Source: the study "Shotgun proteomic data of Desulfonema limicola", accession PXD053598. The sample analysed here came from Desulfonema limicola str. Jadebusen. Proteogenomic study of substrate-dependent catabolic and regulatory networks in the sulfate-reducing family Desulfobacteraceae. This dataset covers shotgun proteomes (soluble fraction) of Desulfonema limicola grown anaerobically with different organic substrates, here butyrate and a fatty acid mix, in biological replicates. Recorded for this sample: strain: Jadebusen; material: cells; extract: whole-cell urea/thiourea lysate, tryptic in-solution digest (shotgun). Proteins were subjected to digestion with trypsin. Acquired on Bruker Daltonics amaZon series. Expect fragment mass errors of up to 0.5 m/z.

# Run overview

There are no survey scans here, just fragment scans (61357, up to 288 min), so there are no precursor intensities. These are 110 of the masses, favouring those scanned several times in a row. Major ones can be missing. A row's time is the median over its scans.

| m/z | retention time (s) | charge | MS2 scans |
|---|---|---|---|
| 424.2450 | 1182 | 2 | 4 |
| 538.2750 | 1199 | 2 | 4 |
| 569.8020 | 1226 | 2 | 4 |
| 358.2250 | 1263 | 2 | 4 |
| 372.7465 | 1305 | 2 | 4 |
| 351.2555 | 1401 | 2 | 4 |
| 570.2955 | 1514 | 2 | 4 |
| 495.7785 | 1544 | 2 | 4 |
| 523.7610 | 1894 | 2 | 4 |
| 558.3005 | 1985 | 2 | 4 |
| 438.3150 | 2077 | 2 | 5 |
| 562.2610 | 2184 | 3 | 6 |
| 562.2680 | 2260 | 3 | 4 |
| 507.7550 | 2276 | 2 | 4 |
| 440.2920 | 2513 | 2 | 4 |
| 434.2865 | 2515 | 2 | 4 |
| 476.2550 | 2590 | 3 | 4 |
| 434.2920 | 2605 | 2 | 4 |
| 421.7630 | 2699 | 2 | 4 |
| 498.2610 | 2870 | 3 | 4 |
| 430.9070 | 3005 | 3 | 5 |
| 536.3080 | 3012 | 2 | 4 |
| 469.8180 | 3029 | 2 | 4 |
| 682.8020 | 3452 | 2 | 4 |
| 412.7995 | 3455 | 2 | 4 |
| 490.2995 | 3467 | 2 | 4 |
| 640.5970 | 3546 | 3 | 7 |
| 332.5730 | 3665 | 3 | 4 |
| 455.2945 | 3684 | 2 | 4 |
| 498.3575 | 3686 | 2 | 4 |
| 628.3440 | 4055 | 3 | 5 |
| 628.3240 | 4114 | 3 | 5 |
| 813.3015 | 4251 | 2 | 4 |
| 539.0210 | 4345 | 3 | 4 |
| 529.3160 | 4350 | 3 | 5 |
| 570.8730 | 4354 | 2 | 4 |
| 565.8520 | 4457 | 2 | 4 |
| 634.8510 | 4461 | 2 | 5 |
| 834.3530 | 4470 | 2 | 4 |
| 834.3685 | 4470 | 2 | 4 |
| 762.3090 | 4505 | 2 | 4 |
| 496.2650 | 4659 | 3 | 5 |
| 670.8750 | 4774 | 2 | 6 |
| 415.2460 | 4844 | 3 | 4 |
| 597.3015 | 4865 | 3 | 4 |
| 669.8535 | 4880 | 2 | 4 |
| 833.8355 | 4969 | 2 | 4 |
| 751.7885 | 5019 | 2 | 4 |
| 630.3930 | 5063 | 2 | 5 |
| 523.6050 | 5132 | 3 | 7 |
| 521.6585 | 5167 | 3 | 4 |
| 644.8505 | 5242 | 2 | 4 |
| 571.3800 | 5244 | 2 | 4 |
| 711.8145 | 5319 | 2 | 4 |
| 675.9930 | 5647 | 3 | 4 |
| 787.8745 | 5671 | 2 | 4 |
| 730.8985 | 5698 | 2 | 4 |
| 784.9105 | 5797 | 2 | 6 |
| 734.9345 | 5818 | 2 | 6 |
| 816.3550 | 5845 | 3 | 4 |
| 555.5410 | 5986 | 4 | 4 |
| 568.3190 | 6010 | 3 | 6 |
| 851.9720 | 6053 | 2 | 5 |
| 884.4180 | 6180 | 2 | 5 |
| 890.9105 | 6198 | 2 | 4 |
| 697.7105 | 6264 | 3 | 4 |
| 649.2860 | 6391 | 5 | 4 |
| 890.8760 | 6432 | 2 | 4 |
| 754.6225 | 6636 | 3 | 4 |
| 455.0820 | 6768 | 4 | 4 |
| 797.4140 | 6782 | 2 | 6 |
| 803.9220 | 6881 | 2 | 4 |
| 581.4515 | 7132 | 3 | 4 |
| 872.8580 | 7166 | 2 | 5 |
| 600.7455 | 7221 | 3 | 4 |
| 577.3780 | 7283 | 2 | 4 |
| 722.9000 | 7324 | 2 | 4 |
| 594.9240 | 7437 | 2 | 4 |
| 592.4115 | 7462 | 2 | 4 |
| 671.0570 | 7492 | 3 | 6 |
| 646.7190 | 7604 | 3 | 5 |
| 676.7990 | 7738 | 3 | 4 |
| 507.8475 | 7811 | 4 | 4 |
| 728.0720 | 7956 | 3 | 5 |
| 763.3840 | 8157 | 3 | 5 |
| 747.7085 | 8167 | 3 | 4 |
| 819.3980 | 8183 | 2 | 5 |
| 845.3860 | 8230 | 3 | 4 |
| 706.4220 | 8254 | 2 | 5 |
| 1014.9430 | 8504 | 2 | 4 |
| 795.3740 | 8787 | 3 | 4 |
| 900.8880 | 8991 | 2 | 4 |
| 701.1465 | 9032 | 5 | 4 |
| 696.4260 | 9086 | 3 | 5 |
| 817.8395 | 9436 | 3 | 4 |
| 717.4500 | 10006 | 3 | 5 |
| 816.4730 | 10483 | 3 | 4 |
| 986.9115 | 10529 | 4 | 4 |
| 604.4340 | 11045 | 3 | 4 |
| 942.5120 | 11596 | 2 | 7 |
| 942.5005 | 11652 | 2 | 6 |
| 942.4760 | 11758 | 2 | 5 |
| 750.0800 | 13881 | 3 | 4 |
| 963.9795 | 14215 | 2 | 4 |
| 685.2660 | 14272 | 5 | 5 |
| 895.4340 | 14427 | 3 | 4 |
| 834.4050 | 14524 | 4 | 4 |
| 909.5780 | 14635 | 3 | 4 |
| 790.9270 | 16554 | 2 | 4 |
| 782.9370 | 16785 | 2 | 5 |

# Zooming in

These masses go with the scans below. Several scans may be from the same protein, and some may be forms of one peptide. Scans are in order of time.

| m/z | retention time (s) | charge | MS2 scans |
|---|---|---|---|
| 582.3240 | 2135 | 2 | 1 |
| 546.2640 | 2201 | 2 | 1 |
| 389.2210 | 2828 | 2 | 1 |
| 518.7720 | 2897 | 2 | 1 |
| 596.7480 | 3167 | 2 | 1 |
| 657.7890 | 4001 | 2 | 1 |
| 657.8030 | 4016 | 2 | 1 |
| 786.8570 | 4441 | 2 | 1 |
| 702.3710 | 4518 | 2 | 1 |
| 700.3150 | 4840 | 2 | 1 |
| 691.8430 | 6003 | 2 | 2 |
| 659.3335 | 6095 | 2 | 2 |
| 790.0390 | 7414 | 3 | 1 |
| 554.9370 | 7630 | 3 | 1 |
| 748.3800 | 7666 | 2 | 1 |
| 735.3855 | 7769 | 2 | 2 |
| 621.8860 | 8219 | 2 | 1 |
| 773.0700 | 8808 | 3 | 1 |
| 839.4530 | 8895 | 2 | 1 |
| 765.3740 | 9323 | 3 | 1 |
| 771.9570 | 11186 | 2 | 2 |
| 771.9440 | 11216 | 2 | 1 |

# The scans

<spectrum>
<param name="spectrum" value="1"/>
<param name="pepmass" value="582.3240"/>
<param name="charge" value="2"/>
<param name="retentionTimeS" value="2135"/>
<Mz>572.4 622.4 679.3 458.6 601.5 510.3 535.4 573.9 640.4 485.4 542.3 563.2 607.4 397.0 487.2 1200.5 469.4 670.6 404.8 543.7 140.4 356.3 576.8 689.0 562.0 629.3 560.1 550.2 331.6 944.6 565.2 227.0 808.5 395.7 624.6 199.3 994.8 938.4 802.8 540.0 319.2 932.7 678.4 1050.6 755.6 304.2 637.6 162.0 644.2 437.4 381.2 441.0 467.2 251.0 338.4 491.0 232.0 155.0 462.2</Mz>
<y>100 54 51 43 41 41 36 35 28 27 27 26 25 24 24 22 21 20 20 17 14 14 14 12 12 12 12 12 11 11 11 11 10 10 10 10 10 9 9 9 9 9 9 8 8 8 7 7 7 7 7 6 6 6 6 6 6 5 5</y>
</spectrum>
Putative peptide: IIEEHGPGVGR
Assignment confidence: 0.99
Other candidates: nothing close
Source protein: DUF1638 (dnl_04620, A0A975B3Q7)
Ions assigned: 622.4 -> b5, 679.3 -> y7 or b6, 485.4 -> b4 or y5, 542.3 -> y6, 469.4 -> y9^2+, 404.8 -> y8^2+, 356.3 -> b3, 227.0 -> b2, 808.5 -> y8, 199.3 -> a2, 932.7 -> b9, 1050.6 -> y10, 467.2 -> b4-18, 338.4 -> b3-18, 232.0 -> y2

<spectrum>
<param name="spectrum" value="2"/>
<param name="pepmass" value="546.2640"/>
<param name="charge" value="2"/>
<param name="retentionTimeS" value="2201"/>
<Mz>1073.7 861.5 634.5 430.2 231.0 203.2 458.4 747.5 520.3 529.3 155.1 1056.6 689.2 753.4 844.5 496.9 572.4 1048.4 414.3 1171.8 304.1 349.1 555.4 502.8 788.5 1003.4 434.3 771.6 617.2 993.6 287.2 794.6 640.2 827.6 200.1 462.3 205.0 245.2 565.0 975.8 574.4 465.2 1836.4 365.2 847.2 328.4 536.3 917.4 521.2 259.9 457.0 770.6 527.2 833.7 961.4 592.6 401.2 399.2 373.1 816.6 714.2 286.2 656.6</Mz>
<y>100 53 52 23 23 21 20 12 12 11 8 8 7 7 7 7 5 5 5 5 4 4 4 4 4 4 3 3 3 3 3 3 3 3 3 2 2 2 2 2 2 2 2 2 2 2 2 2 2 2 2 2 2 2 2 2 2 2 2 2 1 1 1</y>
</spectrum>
Putative peptide: VMNINSEER
Assignment confidence: 0.99
Other candidates: nothing close
Source protein: Small ribosomal subunit protein bS1 (rpsA1, A0A975B6P7)
Ions assigned: 861.5 -> y7, 634.5 -> y5, 203.2 -> a2, 458.4 -> b4, 747.5 -> y6, 520.3 -> y4, 844.5 -> y7-17, 496.9 -> y8^2+, 572.4 -> b5, 304.1 -> y2, 555.4 -> b5-17, 788.5 -> b7, 287.2 -> y2-17, 917.4 -> b8, 521.2 -> y4 isotope

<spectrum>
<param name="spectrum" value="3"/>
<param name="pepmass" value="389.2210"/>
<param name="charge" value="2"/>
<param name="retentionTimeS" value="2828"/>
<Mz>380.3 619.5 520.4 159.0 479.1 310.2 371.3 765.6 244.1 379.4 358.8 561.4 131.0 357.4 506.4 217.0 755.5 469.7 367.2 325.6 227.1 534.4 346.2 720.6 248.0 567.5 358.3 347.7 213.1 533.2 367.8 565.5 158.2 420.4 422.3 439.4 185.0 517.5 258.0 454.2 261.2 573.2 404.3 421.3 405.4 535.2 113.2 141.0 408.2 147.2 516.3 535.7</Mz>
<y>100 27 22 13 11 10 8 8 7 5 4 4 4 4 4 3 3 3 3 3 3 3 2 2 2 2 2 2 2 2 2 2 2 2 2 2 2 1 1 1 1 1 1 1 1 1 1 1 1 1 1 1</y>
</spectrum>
Putative peptide: GTVYLPK
Assignment confidence: 0.99
Other candidates: nothing close
Source protein: Uncharacterized protein (dnl_27010, A0A975GGM2)
Ions assigned: 380.3 -> p-18^2+, 619.5 -> y5, 520.4 -> y4, 310.2 -> y5^2+, 357.4 -> y3, 506.4 -> a5, 534.4 -> b5, 720.6 -> y6

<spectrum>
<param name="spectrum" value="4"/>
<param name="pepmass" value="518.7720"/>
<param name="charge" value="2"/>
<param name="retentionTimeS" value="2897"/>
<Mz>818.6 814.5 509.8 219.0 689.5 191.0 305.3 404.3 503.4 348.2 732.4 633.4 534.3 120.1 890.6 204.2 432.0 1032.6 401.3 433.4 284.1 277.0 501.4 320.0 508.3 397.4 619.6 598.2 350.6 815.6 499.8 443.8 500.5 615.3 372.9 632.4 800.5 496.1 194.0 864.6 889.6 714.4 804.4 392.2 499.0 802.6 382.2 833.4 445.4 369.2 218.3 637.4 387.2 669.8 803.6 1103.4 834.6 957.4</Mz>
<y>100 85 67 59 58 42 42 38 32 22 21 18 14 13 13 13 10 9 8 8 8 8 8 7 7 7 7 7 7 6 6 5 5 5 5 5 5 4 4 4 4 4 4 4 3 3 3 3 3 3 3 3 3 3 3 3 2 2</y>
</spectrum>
Putative peptide: FAEGEVVTGK
Assignment confidence: 0.99
Other candidates: nothing close
Source protein: Small ribosomal subunit protein bS1 (rpsA1, A0A975B6P7)
Ions assigned: 818.6 -> y8, 509.8 -> p-18^2+, 219.0 -> b2, 689.5 -> y7, 191.0 -> a2, 305.3 -> y3, 404.3 -> y4, 503.4 -> y5, 348.2 -> b3, 732.4 -> b7, 633.4 -> b6, 534.3 -> b5, 890.6 -> b9, 204.2 -> y2, 632.4 -> y6, 800.5 -> y8-18, 889.6 -> y9, 714.4 -> b7-18, 833.4 -> b8, 445.4 -> y9^2+

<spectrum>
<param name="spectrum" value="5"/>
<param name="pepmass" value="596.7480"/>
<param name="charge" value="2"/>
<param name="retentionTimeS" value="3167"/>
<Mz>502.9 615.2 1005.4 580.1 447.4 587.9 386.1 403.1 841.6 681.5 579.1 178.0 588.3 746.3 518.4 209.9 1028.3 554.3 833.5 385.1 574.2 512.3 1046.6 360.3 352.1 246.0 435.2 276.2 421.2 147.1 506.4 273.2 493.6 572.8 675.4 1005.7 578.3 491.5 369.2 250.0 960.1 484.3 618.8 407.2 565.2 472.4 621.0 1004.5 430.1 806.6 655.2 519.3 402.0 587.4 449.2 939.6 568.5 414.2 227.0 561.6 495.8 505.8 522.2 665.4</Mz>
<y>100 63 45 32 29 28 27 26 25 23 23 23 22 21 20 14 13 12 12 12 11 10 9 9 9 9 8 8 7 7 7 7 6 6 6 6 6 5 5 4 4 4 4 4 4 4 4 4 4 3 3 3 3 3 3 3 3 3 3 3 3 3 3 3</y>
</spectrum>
Putative peptide: GMYC[Carbamidomethyl]YASNVK
Assignment confidence: 0.99
Other candidates: nothing close
Source protein: Redox complex linked to DsrAB, iron-sulfur binding subunit (dsrK, A0A975GKC5)
Ions assigned: 502.9 -> y8^2+, 447.4 -> y4, 587.9 -> p-18^2+, 841.6 -> y7, 681.5 -> y6, 746.3 -> b6, 518.4 -> y5, 833.5 -> b7, 512.3 -> b4, 1046.6 -> b9, 360.3 -> y3, 352.1 -> b3, 147.1 -> y1, 675.4 -> b5, 484.3 -> a4, 1004.5 -> y8, 519.3 -> y5 isotope, 568.5 -> y9^2+

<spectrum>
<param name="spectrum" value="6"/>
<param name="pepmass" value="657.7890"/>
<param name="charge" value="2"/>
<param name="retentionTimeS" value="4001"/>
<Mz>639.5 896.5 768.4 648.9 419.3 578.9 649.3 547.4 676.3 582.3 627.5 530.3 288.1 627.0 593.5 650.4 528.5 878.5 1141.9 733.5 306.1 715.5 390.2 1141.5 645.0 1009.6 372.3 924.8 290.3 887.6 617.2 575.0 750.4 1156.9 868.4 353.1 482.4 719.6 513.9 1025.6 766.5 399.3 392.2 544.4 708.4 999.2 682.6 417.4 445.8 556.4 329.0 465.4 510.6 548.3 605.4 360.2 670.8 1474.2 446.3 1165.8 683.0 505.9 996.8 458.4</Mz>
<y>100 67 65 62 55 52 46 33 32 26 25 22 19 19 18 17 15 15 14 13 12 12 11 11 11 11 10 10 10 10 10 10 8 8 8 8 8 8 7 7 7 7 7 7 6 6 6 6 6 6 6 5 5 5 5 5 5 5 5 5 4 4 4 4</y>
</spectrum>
Putative peptide: GTFIQEGYEDR
Assignment confidence: 0.99
Other candidates: nothing close
Source protein: Methylene-tetrahydrofolate reductase C terminal domain-containing protein (dnl_51730, A0A975BBW7)
Ions assigned: 639.5 -> y5, 896.5 -> y7, 768.4 -> y6, 648.9 -> p-18^2+, 419.3 -> y3 or b4, 578.9 -> y9^2+, 547.4 -> b5, 676.3 -> b6, 582.3 -> y4, 530.3 -> b5-17, 288.1 -> b3-18, 878.5 -> b8-18 or y7-18, 733.5 -> b7, 306.1 -> b3, 715.5 -> b7-18, 1009.6 -> y8, 290.3 -> y2, 750.4 -> y6-18, 1156.9 -> y9, 868.4 -> a8, 1025.6 -> b9, 548.3 -> b5 isotope

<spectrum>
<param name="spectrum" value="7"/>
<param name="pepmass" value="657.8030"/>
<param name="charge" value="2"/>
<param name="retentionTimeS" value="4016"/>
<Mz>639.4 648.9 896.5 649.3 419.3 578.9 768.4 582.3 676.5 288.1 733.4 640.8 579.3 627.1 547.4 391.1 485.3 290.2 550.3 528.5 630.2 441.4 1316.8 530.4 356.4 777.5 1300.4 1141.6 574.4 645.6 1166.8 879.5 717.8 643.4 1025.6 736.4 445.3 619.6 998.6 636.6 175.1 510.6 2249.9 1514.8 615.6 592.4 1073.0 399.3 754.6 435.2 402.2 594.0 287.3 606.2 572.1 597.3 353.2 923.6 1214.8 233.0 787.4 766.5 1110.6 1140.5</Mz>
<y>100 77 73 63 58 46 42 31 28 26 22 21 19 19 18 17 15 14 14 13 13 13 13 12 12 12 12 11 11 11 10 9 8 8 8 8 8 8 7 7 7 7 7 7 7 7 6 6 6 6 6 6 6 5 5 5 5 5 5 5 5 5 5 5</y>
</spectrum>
The same precursor as scan 6 and at about the same time. Shared peaks include that scan's b7, b9, y2, y4, y5, y6, y7 and y9^2+.
Putative peptide: GTFIQEGYEDR
Assignment confidence: 0.99
Other candidates: nothing close
Source protein: Methylene-tetrahydrofolate reductase C terminal domain-containing protein (dnl_51730, A0A975BBW7)
Ions assigned: 639.4 -> y5, 648.9 -> p-18^2+, 896.5 -> y7, 419.3 -> y3 or b4, 578.9 -> y9^2+, 768.4 -> y6, 582.3 -> y4, 676.5 -> b6, 733.4 -> b7, 547.4 -> b5, 290.2 -> y2, 530.4 -> b5-17, 879.5 -> b8-17, 1025.6 -> b9, 175.1 -> y1, 402.2 -> y3-17, 1140.5 -> b10

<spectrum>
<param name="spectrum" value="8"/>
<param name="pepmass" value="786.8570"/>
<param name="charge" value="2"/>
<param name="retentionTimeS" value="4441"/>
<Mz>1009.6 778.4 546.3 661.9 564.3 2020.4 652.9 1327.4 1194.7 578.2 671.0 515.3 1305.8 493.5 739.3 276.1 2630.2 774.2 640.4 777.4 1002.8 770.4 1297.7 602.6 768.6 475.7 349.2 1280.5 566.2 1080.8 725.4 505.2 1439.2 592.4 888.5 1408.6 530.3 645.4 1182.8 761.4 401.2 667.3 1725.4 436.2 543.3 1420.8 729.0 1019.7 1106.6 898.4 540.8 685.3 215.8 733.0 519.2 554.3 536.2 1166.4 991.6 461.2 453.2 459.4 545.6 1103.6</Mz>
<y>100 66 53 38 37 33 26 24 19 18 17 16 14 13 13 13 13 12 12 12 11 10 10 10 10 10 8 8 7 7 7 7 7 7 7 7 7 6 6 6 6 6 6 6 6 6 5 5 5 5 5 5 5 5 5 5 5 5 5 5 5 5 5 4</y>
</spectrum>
Putative peptide: YSQNAPLNMYDEK
Assignment confidence: 0.99
Other candidates: nothing close
Source protein: Fumarate hydratase class I (fumA, A0A975BB58)
Ions assigned: 1009.6 -> y8, 546.3 -> b5-18, 661.9 -> y11^2+, 564.3 -> b5, 652.9 -> y11-18^2+, 1194.7 -> y10, 1305.8 -> y11-17, 493.5 -> b4, 276.1 -> y2, 774.2 -> b7, 1002.8 -> b9-17, 1297.7 -> b11, 1280.5 -> b11-17, 1080.8 -> y9, 505.2 -> y8^2+, 888.5 -> b8, 1408.6 -> b12-18, 1182.8 -> b10, 667.3 -> y5-18, 1019.7 -> b9, 540.8 -> y9^2+, 685.3 -> y5, 554.3 -> y4

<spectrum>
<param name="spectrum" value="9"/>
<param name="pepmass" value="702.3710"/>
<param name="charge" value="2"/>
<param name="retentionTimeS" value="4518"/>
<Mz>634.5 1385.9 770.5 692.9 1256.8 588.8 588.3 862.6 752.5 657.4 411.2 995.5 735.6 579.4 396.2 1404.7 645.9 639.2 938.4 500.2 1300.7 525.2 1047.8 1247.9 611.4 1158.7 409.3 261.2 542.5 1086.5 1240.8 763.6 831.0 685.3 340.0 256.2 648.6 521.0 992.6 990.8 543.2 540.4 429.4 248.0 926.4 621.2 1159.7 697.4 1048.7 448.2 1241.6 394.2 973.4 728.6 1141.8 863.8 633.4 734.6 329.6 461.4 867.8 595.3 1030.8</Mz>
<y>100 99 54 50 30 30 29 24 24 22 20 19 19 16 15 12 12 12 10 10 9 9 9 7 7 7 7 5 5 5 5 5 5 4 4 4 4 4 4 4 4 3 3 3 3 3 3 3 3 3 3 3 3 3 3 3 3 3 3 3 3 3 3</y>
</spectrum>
Putative peptide: LDQGQDLPQYVK
Assignment confidence: 0.99
Other candidates: nothing close
Source protein: Fumarate hydratase class I (fumA, A0A975BB58)
Ions assigned: 634.5 -> y5, 770.5 -> b7, 692.9 -> p-18^2+, 588.8 -> y10^2+, 862.6 -> y7, 752.5 -> b7-18, 657.4 -> b6, 995.5 -> b9, 579.4 -> y10-18^2+, 396.2 -> b4-18, 645.9 -> y11^2+, 639.2 -> b6-18, 1047.8 -> y9, 409.3 -> y3, 542.5 -> b5, 1240.8 -> b11-17, 1048.7 -> y9 isotope, 1241.6 -> b11-17 isotope, 863.8 -> y7 isotope

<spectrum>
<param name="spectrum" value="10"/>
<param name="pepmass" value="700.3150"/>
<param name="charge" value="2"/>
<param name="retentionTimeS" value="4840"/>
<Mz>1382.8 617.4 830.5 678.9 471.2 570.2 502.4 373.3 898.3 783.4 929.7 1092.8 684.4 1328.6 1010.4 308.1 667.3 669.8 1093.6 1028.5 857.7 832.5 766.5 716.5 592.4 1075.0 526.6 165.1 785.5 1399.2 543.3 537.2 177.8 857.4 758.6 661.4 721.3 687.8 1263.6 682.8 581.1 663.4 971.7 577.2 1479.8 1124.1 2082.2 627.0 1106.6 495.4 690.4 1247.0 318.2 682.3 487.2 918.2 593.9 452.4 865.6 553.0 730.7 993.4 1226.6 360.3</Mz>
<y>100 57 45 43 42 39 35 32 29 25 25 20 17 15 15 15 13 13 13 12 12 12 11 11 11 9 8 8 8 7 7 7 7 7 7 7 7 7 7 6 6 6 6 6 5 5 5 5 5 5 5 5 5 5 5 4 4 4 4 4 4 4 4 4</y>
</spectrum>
Putative peptide: FC[Carbamidomethyl]YVNVDEPTR
Assignment confidence: 0.99
Other candidates: nothing close
Source protein: DUF1638 (dnl_04620, A0A975B3Q7)
Ions assigned: 617.4 -> y5, 830.5 -> y7, 471.2 -> b3, 570.2 -> b4, 502.4 -> y4, 373.3 -> y3, 898.3 -> b7, 783.4 -> b6, 929.7 -> y8, 1092.8 -> y9, 684.4 -> b5, 1010.4 -> b8-17, 308.1 -> b2, 667.3 -> b5-17, 766.5 -> b6-17, 716.5 -> y6, 627.0 -> y10^2+, 1106.6 -> b9-18

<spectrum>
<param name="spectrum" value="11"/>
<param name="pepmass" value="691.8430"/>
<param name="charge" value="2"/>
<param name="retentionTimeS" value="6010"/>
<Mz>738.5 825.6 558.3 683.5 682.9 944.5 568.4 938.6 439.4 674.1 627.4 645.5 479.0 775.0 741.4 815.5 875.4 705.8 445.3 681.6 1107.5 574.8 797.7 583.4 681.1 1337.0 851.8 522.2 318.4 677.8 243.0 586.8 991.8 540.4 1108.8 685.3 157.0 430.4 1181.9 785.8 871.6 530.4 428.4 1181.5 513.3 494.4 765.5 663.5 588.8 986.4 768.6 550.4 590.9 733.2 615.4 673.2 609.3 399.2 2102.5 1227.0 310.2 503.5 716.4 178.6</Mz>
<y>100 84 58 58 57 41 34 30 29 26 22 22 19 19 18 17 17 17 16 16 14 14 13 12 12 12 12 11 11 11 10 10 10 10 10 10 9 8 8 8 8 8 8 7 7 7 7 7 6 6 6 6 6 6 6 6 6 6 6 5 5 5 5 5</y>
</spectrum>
Putative peptide: SDEILSGLEYEK
Assignment confidence: 0.99
Other candidates: nothing close
Source protein: Redox complex linked to DsrAB, iron-sulfur binding subunit (dsrK, A0A975GKC5)
Ions assigned: 738.5 -> y6, 825.6 -> y7, 558.3 -> b5, 682.9 -> p-18^2+, 944.5 -> b9, 568.4 -> y4, 938.6 -> y8, 439.4 -> y3, 627.4 -> b6-18, 645.5 -> b6, 815.5 -> b8, 445.3 -> b4, 681.6 -> y5, 1107.5 -> b10, 797.7 -> b8-18, 540.4 -> b5-18, 530.4 -> a5, 428.4 -> b4-17, 663.5 -> y5-18, 550.4 -> y4-18, 590.9 -> y10^2+

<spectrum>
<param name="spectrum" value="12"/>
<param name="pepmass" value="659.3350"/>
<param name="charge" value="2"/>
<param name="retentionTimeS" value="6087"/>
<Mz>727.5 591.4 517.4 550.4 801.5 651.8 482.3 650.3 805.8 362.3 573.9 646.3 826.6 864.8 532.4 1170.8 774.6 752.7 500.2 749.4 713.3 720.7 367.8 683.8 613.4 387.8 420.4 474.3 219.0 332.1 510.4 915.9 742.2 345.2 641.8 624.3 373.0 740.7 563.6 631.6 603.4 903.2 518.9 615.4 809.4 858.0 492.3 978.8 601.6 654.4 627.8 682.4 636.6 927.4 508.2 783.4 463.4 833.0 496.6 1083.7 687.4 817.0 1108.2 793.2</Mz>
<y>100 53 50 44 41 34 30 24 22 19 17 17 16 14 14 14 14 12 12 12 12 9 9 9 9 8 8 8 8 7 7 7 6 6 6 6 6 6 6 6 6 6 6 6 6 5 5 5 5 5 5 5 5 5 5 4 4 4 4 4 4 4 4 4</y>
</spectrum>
Putative peptide: SMLC[Carbamidomethyl]VPIPSGEK
Assignment confidence: 0.99
Other candidates: nothing close
Source protein: GAF sensor domain-containing protein (dnl_32670, A0A975B8W6)
Ions assigned: 727.5 -> y7, 591.4 -> b5, 517.4 -> y5, 550.4 -> y10^2+, 801.5 -> b7, 650.3 -> p-18^2+, 826.6 -> y8, 613.4 -> y6-17, 420.4 -> y4, 474.3 -> b4-18, 219.0 -> b2, 492.3 -> b4

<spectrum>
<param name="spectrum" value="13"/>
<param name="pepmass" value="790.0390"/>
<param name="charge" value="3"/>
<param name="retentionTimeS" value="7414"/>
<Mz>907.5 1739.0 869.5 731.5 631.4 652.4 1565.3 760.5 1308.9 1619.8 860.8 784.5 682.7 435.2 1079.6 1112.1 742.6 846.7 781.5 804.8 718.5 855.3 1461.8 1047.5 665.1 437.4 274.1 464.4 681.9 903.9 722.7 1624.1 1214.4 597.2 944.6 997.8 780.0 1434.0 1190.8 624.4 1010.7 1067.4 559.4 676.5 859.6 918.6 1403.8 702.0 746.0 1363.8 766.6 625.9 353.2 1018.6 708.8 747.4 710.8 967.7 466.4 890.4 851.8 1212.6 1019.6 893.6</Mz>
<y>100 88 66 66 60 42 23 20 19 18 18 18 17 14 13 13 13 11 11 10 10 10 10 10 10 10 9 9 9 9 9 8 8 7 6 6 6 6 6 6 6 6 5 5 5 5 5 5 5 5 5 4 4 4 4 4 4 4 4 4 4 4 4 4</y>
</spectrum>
Putative peptide: AAC[Carbamidomethyl]LFLANEKEDVFEPVC[Carbamidomethyl]QK
Assignment confidence: 0.99
Other candidates: nothing close
Source protein: GAF sensor domain-containing protein (dnl_32670, A0A975B8W6)
Ions assigned: 907.5 -> y7, 869.5 -> b15^2+, 731.5 -> b13^2+, 631.4 -> y5, 760.5 -> y6, 860.8 -> b15-18^2+, 784.5 -> p-18^3+, 435.2 -> y3, 804.8 -> b14^2+, 1461.8 -> b13, 1047.5 -> b18^2+, 681.9 -> b12^2+, 903.9 -> y15^2+, 722.7 -> b13-18^2+ or b13-17^2+, 624.4 -> b11^2+, 676.5 -> b6, 766.6 -> y19^3+, 625.9 -> y10^2+, 747.4 -> b7, 967.7 -> b17^2+, 890.4 -> y7-17

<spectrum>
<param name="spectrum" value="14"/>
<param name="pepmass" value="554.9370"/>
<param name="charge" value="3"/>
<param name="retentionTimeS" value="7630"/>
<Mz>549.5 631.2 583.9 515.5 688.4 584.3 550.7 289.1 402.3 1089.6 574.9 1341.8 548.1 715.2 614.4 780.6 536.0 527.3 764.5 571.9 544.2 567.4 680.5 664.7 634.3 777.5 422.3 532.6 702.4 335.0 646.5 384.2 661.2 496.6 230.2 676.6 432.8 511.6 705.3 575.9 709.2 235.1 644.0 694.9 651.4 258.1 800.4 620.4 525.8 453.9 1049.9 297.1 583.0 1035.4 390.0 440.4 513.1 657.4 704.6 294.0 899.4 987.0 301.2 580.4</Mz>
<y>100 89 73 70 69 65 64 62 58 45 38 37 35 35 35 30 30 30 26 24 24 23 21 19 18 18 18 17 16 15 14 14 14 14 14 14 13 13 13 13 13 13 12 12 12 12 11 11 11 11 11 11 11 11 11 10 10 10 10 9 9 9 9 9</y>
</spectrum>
Putative peptide: AYDEDGIVEGVILNR
Assignment confidence: 0.99
Other candidates: nothing close
Source protein: Small ribosomal subunit protein bS1 (rpsA1, A0A975B6P7)
Ions assigned: 631.2 -> b12^2+, 515.5 -> y4, 289.1 -> y2, 402.3 -> y3, 574.9 -> b11^2+, 715.2 -> y13^2+, 614.4 -> y5, 764.5 -> b7, 235.1 -> b2, 651.4 -> b6, 800.4 -> y7, 657.4 -> y12^2+, 899.4 -> y8

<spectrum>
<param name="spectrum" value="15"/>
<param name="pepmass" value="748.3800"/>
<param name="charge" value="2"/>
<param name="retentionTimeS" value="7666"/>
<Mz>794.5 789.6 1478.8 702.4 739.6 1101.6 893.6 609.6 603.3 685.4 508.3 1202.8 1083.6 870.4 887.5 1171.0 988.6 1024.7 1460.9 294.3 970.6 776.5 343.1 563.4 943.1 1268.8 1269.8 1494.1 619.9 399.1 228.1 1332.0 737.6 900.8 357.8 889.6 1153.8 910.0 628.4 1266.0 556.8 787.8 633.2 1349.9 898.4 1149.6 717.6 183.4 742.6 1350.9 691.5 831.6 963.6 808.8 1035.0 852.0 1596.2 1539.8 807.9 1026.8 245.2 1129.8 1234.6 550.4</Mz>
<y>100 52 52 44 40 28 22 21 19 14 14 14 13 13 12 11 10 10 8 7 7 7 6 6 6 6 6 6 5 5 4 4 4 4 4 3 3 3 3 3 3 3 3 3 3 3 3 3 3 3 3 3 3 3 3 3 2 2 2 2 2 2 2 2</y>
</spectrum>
Putative peptide: NLDEMVGQTLTFK
Assignment confidence: 0.99
Other candidates: nothing close
Source protein: Small ribosomal subunit protein bS1 (rpsA1, A0A975B6P7)
Ions assigned: 794.5 -> y7, 702.4 -> b6, 739.6 -> p-18^2+, 1101.6 -> b10, 893.6 -> y8, 609.6 -> y5, 603.3 -> b5, 685.4 -> b6-17, 508.3 -> y4, 1202.8 -> b11, 1083.6 -> b10-18, 870.4 -> b8-17, 887.5 -> b8, 988.6 -> b9, 1024.7 -> y9, 294.3 -> y2, 970.6 -> b9-18, 776.5 -> y7-18, 1268.8 -> y11, 1269.8 -> y11 isotope, 228.1 -> b2, 737.6 -> y6, 1153.8 -> y10, 691.5 -> y12^2+

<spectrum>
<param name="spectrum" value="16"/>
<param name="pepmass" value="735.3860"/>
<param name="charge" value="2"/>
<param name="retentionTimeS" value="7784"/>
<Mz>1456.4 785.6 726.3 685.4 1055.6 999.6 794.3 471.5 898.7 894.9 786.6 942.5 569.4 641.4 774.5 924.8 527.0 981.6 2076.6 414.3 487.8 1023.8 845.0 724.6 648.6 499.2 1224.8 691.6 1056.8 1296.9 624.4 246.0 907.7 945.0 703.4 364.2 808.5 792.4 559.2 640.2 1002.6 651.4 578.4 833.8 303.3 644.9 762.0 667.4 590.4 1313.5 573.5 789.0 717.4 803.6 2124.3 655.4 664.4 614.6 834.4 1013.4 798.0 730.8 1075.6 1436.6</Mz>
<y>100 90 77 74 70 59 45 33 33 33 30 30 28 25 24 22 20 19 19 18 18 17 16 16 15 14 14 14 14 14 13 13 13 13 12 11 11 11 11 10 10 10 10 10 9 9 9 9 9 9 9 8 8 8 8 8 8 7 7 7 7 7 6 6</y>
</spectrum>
Putative peptide: FGGFYLGSIGGPAAR
Assignment confidence: 0.99
Other candidates: nothing close
Source protein: Fumarate hydratase class I (fumA, A0A975BB58)
Ions assigned: 785.6 -> y9, 726.3 -> p-18^2+, 685.4 -> b6, 999.6 -> b10, 471.5 -> y5, 898.7 -> y10, 786.6 -> y9 isotope, 942.5 -> b9, 641.4 -> y7, 981.6 -> b10-18, 414.3 -> y4, 724.6 -> b7-18, 1224.8 -> b13, 624.4 -> y7-17 or y13-18^2+, 246.0 -> y2, 667.4 -> b6-18

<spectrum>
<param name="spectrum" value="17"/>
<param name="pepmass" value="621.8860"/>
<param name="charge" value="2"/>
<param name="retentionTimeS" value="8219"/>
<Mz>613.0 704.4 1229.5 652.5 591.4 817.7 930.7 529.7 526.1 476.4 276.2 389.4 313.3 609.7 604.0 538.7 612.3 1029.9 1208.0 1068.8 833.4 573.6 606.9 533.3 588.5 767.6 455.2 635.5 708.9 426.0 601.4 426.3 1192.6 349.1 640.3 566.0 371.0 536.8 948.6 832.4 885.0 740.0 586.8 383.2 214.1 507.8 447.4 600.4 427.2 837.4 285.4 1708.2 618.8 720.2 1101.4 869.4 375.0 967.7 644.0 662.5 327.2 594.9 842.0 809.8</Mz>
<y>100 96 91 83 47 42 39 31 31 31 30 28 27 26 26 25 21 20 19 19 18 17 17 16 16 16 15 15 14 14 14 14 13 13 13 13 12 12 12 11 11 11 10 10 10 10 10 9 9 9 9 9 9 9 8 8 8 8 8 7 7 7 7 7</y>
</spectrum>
Putative peptide: NVVILLDSITR
Assignment confidence: 0.99
Other candidates: nothing close
Source protein: Transcription termination factor Rho (rho, A0A975BBW6)
Ions assigned: 613.0 -> p-18^2+, 704.4 -> y6, 652.5 -> b6, 591.4 -> y5, 817.7 -> y7, 930.7 -> y8, 476.4 -> y4, 276.2 -> y2, 389.4 -> y3, 313.3 -> b3, 1029.9 -> y9, 1068.8 -> b10, 767.6 -> b7, 635.5 -> b6-17, 426.3 -> b4, 214.1 -> b2, 285.4 -> a3, 967.7 -> b9

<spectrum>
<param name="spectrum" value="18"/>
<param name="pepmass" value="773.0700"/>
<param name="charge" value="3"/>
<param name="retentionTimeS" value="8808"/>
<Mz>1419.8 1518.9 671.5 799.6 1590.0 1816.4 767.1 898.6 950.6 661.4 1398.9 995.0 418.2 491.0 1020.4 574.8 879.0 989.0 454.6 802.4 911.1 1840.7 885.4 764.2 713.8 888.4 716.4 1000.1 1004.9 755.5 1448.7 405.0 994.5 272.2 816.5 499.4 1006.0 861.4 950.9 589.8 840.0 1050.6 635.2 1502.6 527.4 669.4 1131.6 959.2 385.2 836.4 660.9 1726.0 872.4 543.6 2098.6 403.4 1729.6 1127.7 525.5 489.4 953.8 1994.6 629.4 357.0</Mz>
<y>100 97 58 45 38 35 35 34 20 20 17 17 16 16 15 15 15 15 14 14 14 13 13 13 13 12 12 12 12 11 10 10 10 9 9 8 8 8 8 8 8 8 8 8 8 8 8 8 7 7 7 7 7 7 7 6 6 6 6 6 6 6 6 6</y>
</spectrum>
Putative peptide: IIEINEQDMYAVVQPGVVTAK
Assignment confidence: 0.90
Other candidates: nothing close
Source protein: Lactate dehydrogenase, subunit alpha (ldhA, A0A975BBB0)
Ions assigned: 1419.8 -> b12, 1518.9 -> b13, 671.5 -> y7, 799.6 -> y8, 767.1 -> p-18^3+, 898.6 -> y9, 950.6 -> b17^2+, 418.2 -> y4, 1000.1 -> b18^2+, 499.4 -> y10^2+ or y5-18, 660.9 -> b11^2+, 1726.0 -> b15-18, 872.4 -> b15^2+, 357.0 -> b6^2+

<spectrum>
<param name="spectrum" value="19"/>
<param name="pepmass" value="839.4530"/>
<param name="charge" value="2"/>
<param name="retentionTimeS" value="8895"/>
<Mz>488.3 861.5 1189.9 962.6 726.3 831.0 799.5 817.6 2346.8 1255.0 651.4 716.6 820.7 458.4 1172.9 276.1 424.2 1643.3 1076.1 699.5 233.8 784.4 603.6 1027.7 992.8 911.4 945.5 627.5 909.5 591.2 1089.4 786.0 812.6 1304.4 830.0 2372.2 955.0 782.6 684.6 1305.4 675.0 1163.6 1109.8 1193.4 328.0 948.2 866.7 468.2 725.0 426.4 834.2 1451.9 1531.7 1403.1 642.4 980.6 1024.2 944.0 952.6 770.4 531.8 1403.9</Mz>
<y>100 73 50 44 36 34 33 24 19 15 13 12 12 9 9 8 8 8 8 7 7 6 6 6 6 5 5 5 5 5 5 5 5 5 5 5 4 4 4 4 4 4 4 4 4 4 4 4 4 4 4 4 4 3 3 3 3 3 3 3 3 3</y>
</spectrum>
Putative peptide: ILFDNLTPLYPDEK
Assignment confidence: 0.99
Other candidates: nothing close
Source protein: Transcription termination factor Rho (rho, A0A975BBW6)
Ions assigned: 488.3 -> y4, 861.5 -> y7, 1189.9 -> y10, 962.6 -> y8, 726.3 -> y12^2+, 799.5 -> b7-18, 817.6 -> b7, 651.4 -> y5, 716.6 -> b6, 1172.9 -> b10-18, 276.1 -> y2, 699.5 -> b6-17, 1027.7 -> b9, 945.5 -> y8-17, 1451.9 -> y12

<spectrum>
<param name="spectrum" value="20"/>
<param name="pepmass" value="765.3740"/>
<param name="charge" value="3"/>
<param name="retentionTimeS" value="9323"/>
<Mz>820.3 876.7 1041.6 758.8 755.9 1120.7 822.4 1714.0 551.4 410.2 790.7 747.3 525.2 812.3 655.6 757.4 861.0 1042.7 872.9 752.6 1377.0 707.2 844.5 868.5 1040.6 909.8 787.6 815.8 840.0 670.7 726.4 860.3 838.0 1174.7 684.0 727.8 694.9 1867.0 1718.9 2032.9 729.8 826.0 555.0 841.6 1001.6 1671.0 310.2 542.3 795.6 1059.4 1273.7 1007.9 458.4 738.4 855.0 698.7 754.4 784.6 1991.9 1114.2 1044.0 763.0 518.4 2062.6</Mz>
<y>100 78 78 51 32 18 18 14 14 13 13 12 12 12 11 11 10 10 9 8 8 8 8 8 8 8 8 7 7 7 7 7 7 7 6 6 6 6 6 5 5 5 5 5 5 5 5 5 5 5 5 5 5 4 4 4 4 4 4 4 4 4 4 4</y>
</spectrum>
Putative peptide: IVSEILEGGYLAFHDVSSDSR
Assignment confidence: 0.99
Other candidates: nothing close
Source protein: GAF sensor domain-containing protein (dnl_32670, A0A975B8W6)
Ions assigned: 820.3 -> y15^2+, 876.7 -> y16^2+, 1041.6 -> y19^2+, 755.9 -> y14^2+, 1120.7 -> y10, 551.4 -> y5, 525.2 -> y9^2+, 812.3 -> y15-17^2+, 655.6 -> b6, 872.9 -> b16^2+, 1174.7 -> b11, 694.9 -> y19^3+, 841.6 -> b8, 542.3 -> b5, 784.6 -> b7

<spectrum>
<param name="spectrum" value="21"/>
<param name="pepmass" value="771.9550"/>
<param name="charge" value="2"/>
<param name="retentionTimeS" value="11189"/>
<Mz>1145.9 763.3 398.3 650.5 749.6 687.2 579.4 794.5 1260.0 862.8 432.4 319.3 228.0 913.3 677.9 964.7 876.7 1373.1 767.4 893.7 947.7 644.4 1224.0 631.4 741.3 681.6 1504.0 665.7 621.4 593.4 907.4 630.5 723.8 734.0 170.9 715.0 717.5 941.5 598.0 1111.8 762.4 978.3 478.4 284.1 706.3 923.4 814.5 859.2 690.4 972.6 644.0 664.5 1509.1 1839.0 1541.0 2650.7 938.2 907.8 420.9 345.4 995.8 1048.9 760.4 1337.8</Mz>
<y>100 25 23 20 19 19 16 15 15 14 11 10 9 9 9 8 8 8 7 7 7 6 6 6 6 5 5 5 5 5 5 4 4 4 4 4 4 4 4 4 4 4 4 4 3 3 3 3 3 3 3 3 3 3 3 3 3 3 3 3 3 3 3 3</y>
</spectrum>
Putative peptide: AVLNPDALVAFLTAK
Assignment confidence: 0.99
Other candidates: nothing close
Source protein: Fumarate hydratase class I (fumA, A0A975BB58)
Ions assigned: 1145.9 -> y11, 763.3 -> p-18^2+, 398.3 -> b4, 650.5 -> y6, 749.6 -> y7, 687.2 -> y13^2+, 579.4 -> y5, 794.5 -> b8, 1260.0 -> y12, 862.8 -> y8, 432.4 -> y4, 319.3 -> y3, 677.9 -> y13-18^2+, 964.7 -> b10, 876.7 -> b9-17, 1373.1 -> y13, 893.7 -> b9, 947.7 -> b10-17, 681.6 -> b7, 593.4 -> b6-17, 630.5 -> y12^2+, 1111.8 -> b11, 478.4 -> b5-17, 284.1 -> b3, 664.5 -> b7-17, 1048.9 -> y10

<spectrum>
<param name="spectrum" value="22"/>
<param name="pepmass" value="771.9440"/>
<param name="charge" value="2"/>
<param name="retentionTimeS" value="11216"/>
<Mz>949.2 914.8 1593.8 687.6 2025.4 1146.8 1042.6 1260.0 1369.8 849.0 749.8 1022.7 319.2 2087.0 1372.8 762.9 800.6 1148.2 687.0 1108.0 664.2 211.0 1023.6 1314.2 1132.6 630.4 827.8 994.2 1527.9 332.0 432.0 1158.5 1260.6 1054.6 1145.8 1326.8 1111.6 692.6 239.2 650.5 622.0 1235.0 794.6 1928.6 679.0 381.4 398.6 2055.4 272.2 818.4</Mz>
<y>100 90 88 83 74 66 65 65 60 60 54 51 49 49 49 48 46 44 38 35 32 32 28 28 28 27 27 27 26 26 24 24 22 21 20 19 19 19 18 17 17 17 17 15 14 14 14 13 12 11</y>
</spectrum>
The same precursor as scan 21 and at about the same time. The peaks in common include that scan's y3, y6, y7, y11, y12, y12^2+, y13 and y13^2+.
Putative peptide: AVLNPDALVAFLTAK
Assignment confidence: 0.99
Other candidates: nothing close
Source protein: Fumarate hydratase class I (fumA, A0A975BB58)
Ions assigned: 1260.0 -> y12, 749.8 -> y7, 319.2 -> y3, 1372.8 -> y13, 762.9 -> p-18^2+, 687.0 -> y13^2+, 630.4 -> y12^2+, 432.0 -> y8^2+, 1145.8 -> y11, 1111.6 -> b11, 650.5 -> y6, 794.6 -> b8, 381.4 -> b4-17, 398.6 -> b4

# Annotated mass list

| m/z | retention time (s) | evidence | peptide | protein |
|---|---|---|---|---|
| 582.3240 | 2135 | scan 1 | IIEEHGPGVGR | DUF1638 (A0A975B3Q7) |
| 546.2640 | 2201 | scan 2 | VMNINSEER | rpsA1 |
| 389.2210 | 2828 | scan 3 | GTVYLPK | Uncharacterized protein (A0A975GGM2) |
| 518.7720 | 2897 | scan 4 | FAEGEVVTGK | rpsA1 |
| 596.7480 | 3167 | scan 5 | GMYC[Carbamidomethyl]YASNVK | dsrK |
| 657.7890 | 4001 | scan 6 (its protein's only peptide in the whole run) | GTFIQEGYEDR | Methylene-tetrahydrofolate reductase C terminal domain-containing protein (A0A975BBW7) (rests on one peptide) |
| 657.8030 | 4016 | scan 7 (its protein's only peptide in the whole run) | GTFIQEGYEDR | Methylene-tetrahydrofolate reductase C terminal domain-containing protein (A0A975BBW7) (rests on one peptide) |
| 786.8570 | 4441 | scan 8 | YSQNAPLNMYDEK | fumA |
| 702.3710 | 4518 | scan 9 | LDQGQDLPQYVK | fumA |
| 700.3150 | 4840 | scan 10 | FC[Carbamidomethyl]YVNVDEPTR | DUF1638 (A0A975B3Q7) |
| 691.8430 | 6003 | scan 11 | SDEILSGLEYEK | dsrK |
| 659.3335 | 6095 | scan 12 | SMLC[Carbamidomethyl]VPIPSGEK | GAF sensor domain-containing protein (A0A975B8W6) |
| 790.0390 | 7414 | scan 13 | AAC[Carbamidomethyl]LFLANEKEDVFEPVC[Carbamidomethyl]QK | GAF sensor domain-containing protein (A0A975B8W6) |
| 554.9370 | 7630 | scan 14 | AYDEDGIVEGVILNR | rpsA1 |
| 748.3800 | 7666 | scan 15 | NLDEMVGQTLTFK | rpsA1 |
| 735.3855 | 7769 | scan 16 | FGGFYLGSIGGPAAR | fumA |
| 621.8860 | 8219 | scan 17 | NVVILLDSITR | rho |
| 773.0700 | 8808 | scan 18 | IIEINEQDMYAVVQPGVVTAK | ldhA |
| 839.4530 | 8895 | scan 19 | ILFDNLTPLYPDEK | rho |
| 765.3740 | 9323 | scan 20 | IVSEILEGGYLAFHDVSSDSR | GAF sensor domain-containing protein (A0A975B8W6) |
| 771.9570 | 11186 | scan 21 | AVLNPDALVAFLTAK | fumA |
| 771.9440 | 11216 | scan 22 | AVLNPDALVAFLTAK | fumA |

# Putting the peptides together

- Scans 1 and 10: 2 peptides of DUF1638 (dnl_04620, A0A975B3Q7). These scans cover residues 75-85 and 90-100 of its 218 residues.
- Scans 2, 4, 14 and 15: 4 peptides of Small ribosomal subunit protein bS1 (rpsA1, A0A975B6P7). These scans cover residues 52-61, 135-149, 176-188 and 538-546 of its 595 residues.
- Scans 5 and 11: 2 peptides of Redox complex linked to DsrAB, iron-sulfur binding subunit (dsrK, A0A975GKC5). These scans cover residues 7-18 and 34-43 of its 543 residues.
- Scans 8, 9, 16, 21 and 22: 4 peptides of Fumarate hydratase class I (fumA, A0A975BB58). These scans cover residues 144-156, 199-213, 400-411 and 473-487 of its 535 residues.
- Scans 12, 13 and 20: 3 peptides of GAF sensor domain-containing protein (dnl_32670, A0A975B8W6). These scans cover residues 43-62, 79-99 and 276-287 of its 348 residues.
- Scans 17 and 19: 2 peptides of Transcription termination factor Rho (rho, A0A975BBW6). These scans cover residues 131-144 and 256-266 of its 415 residues.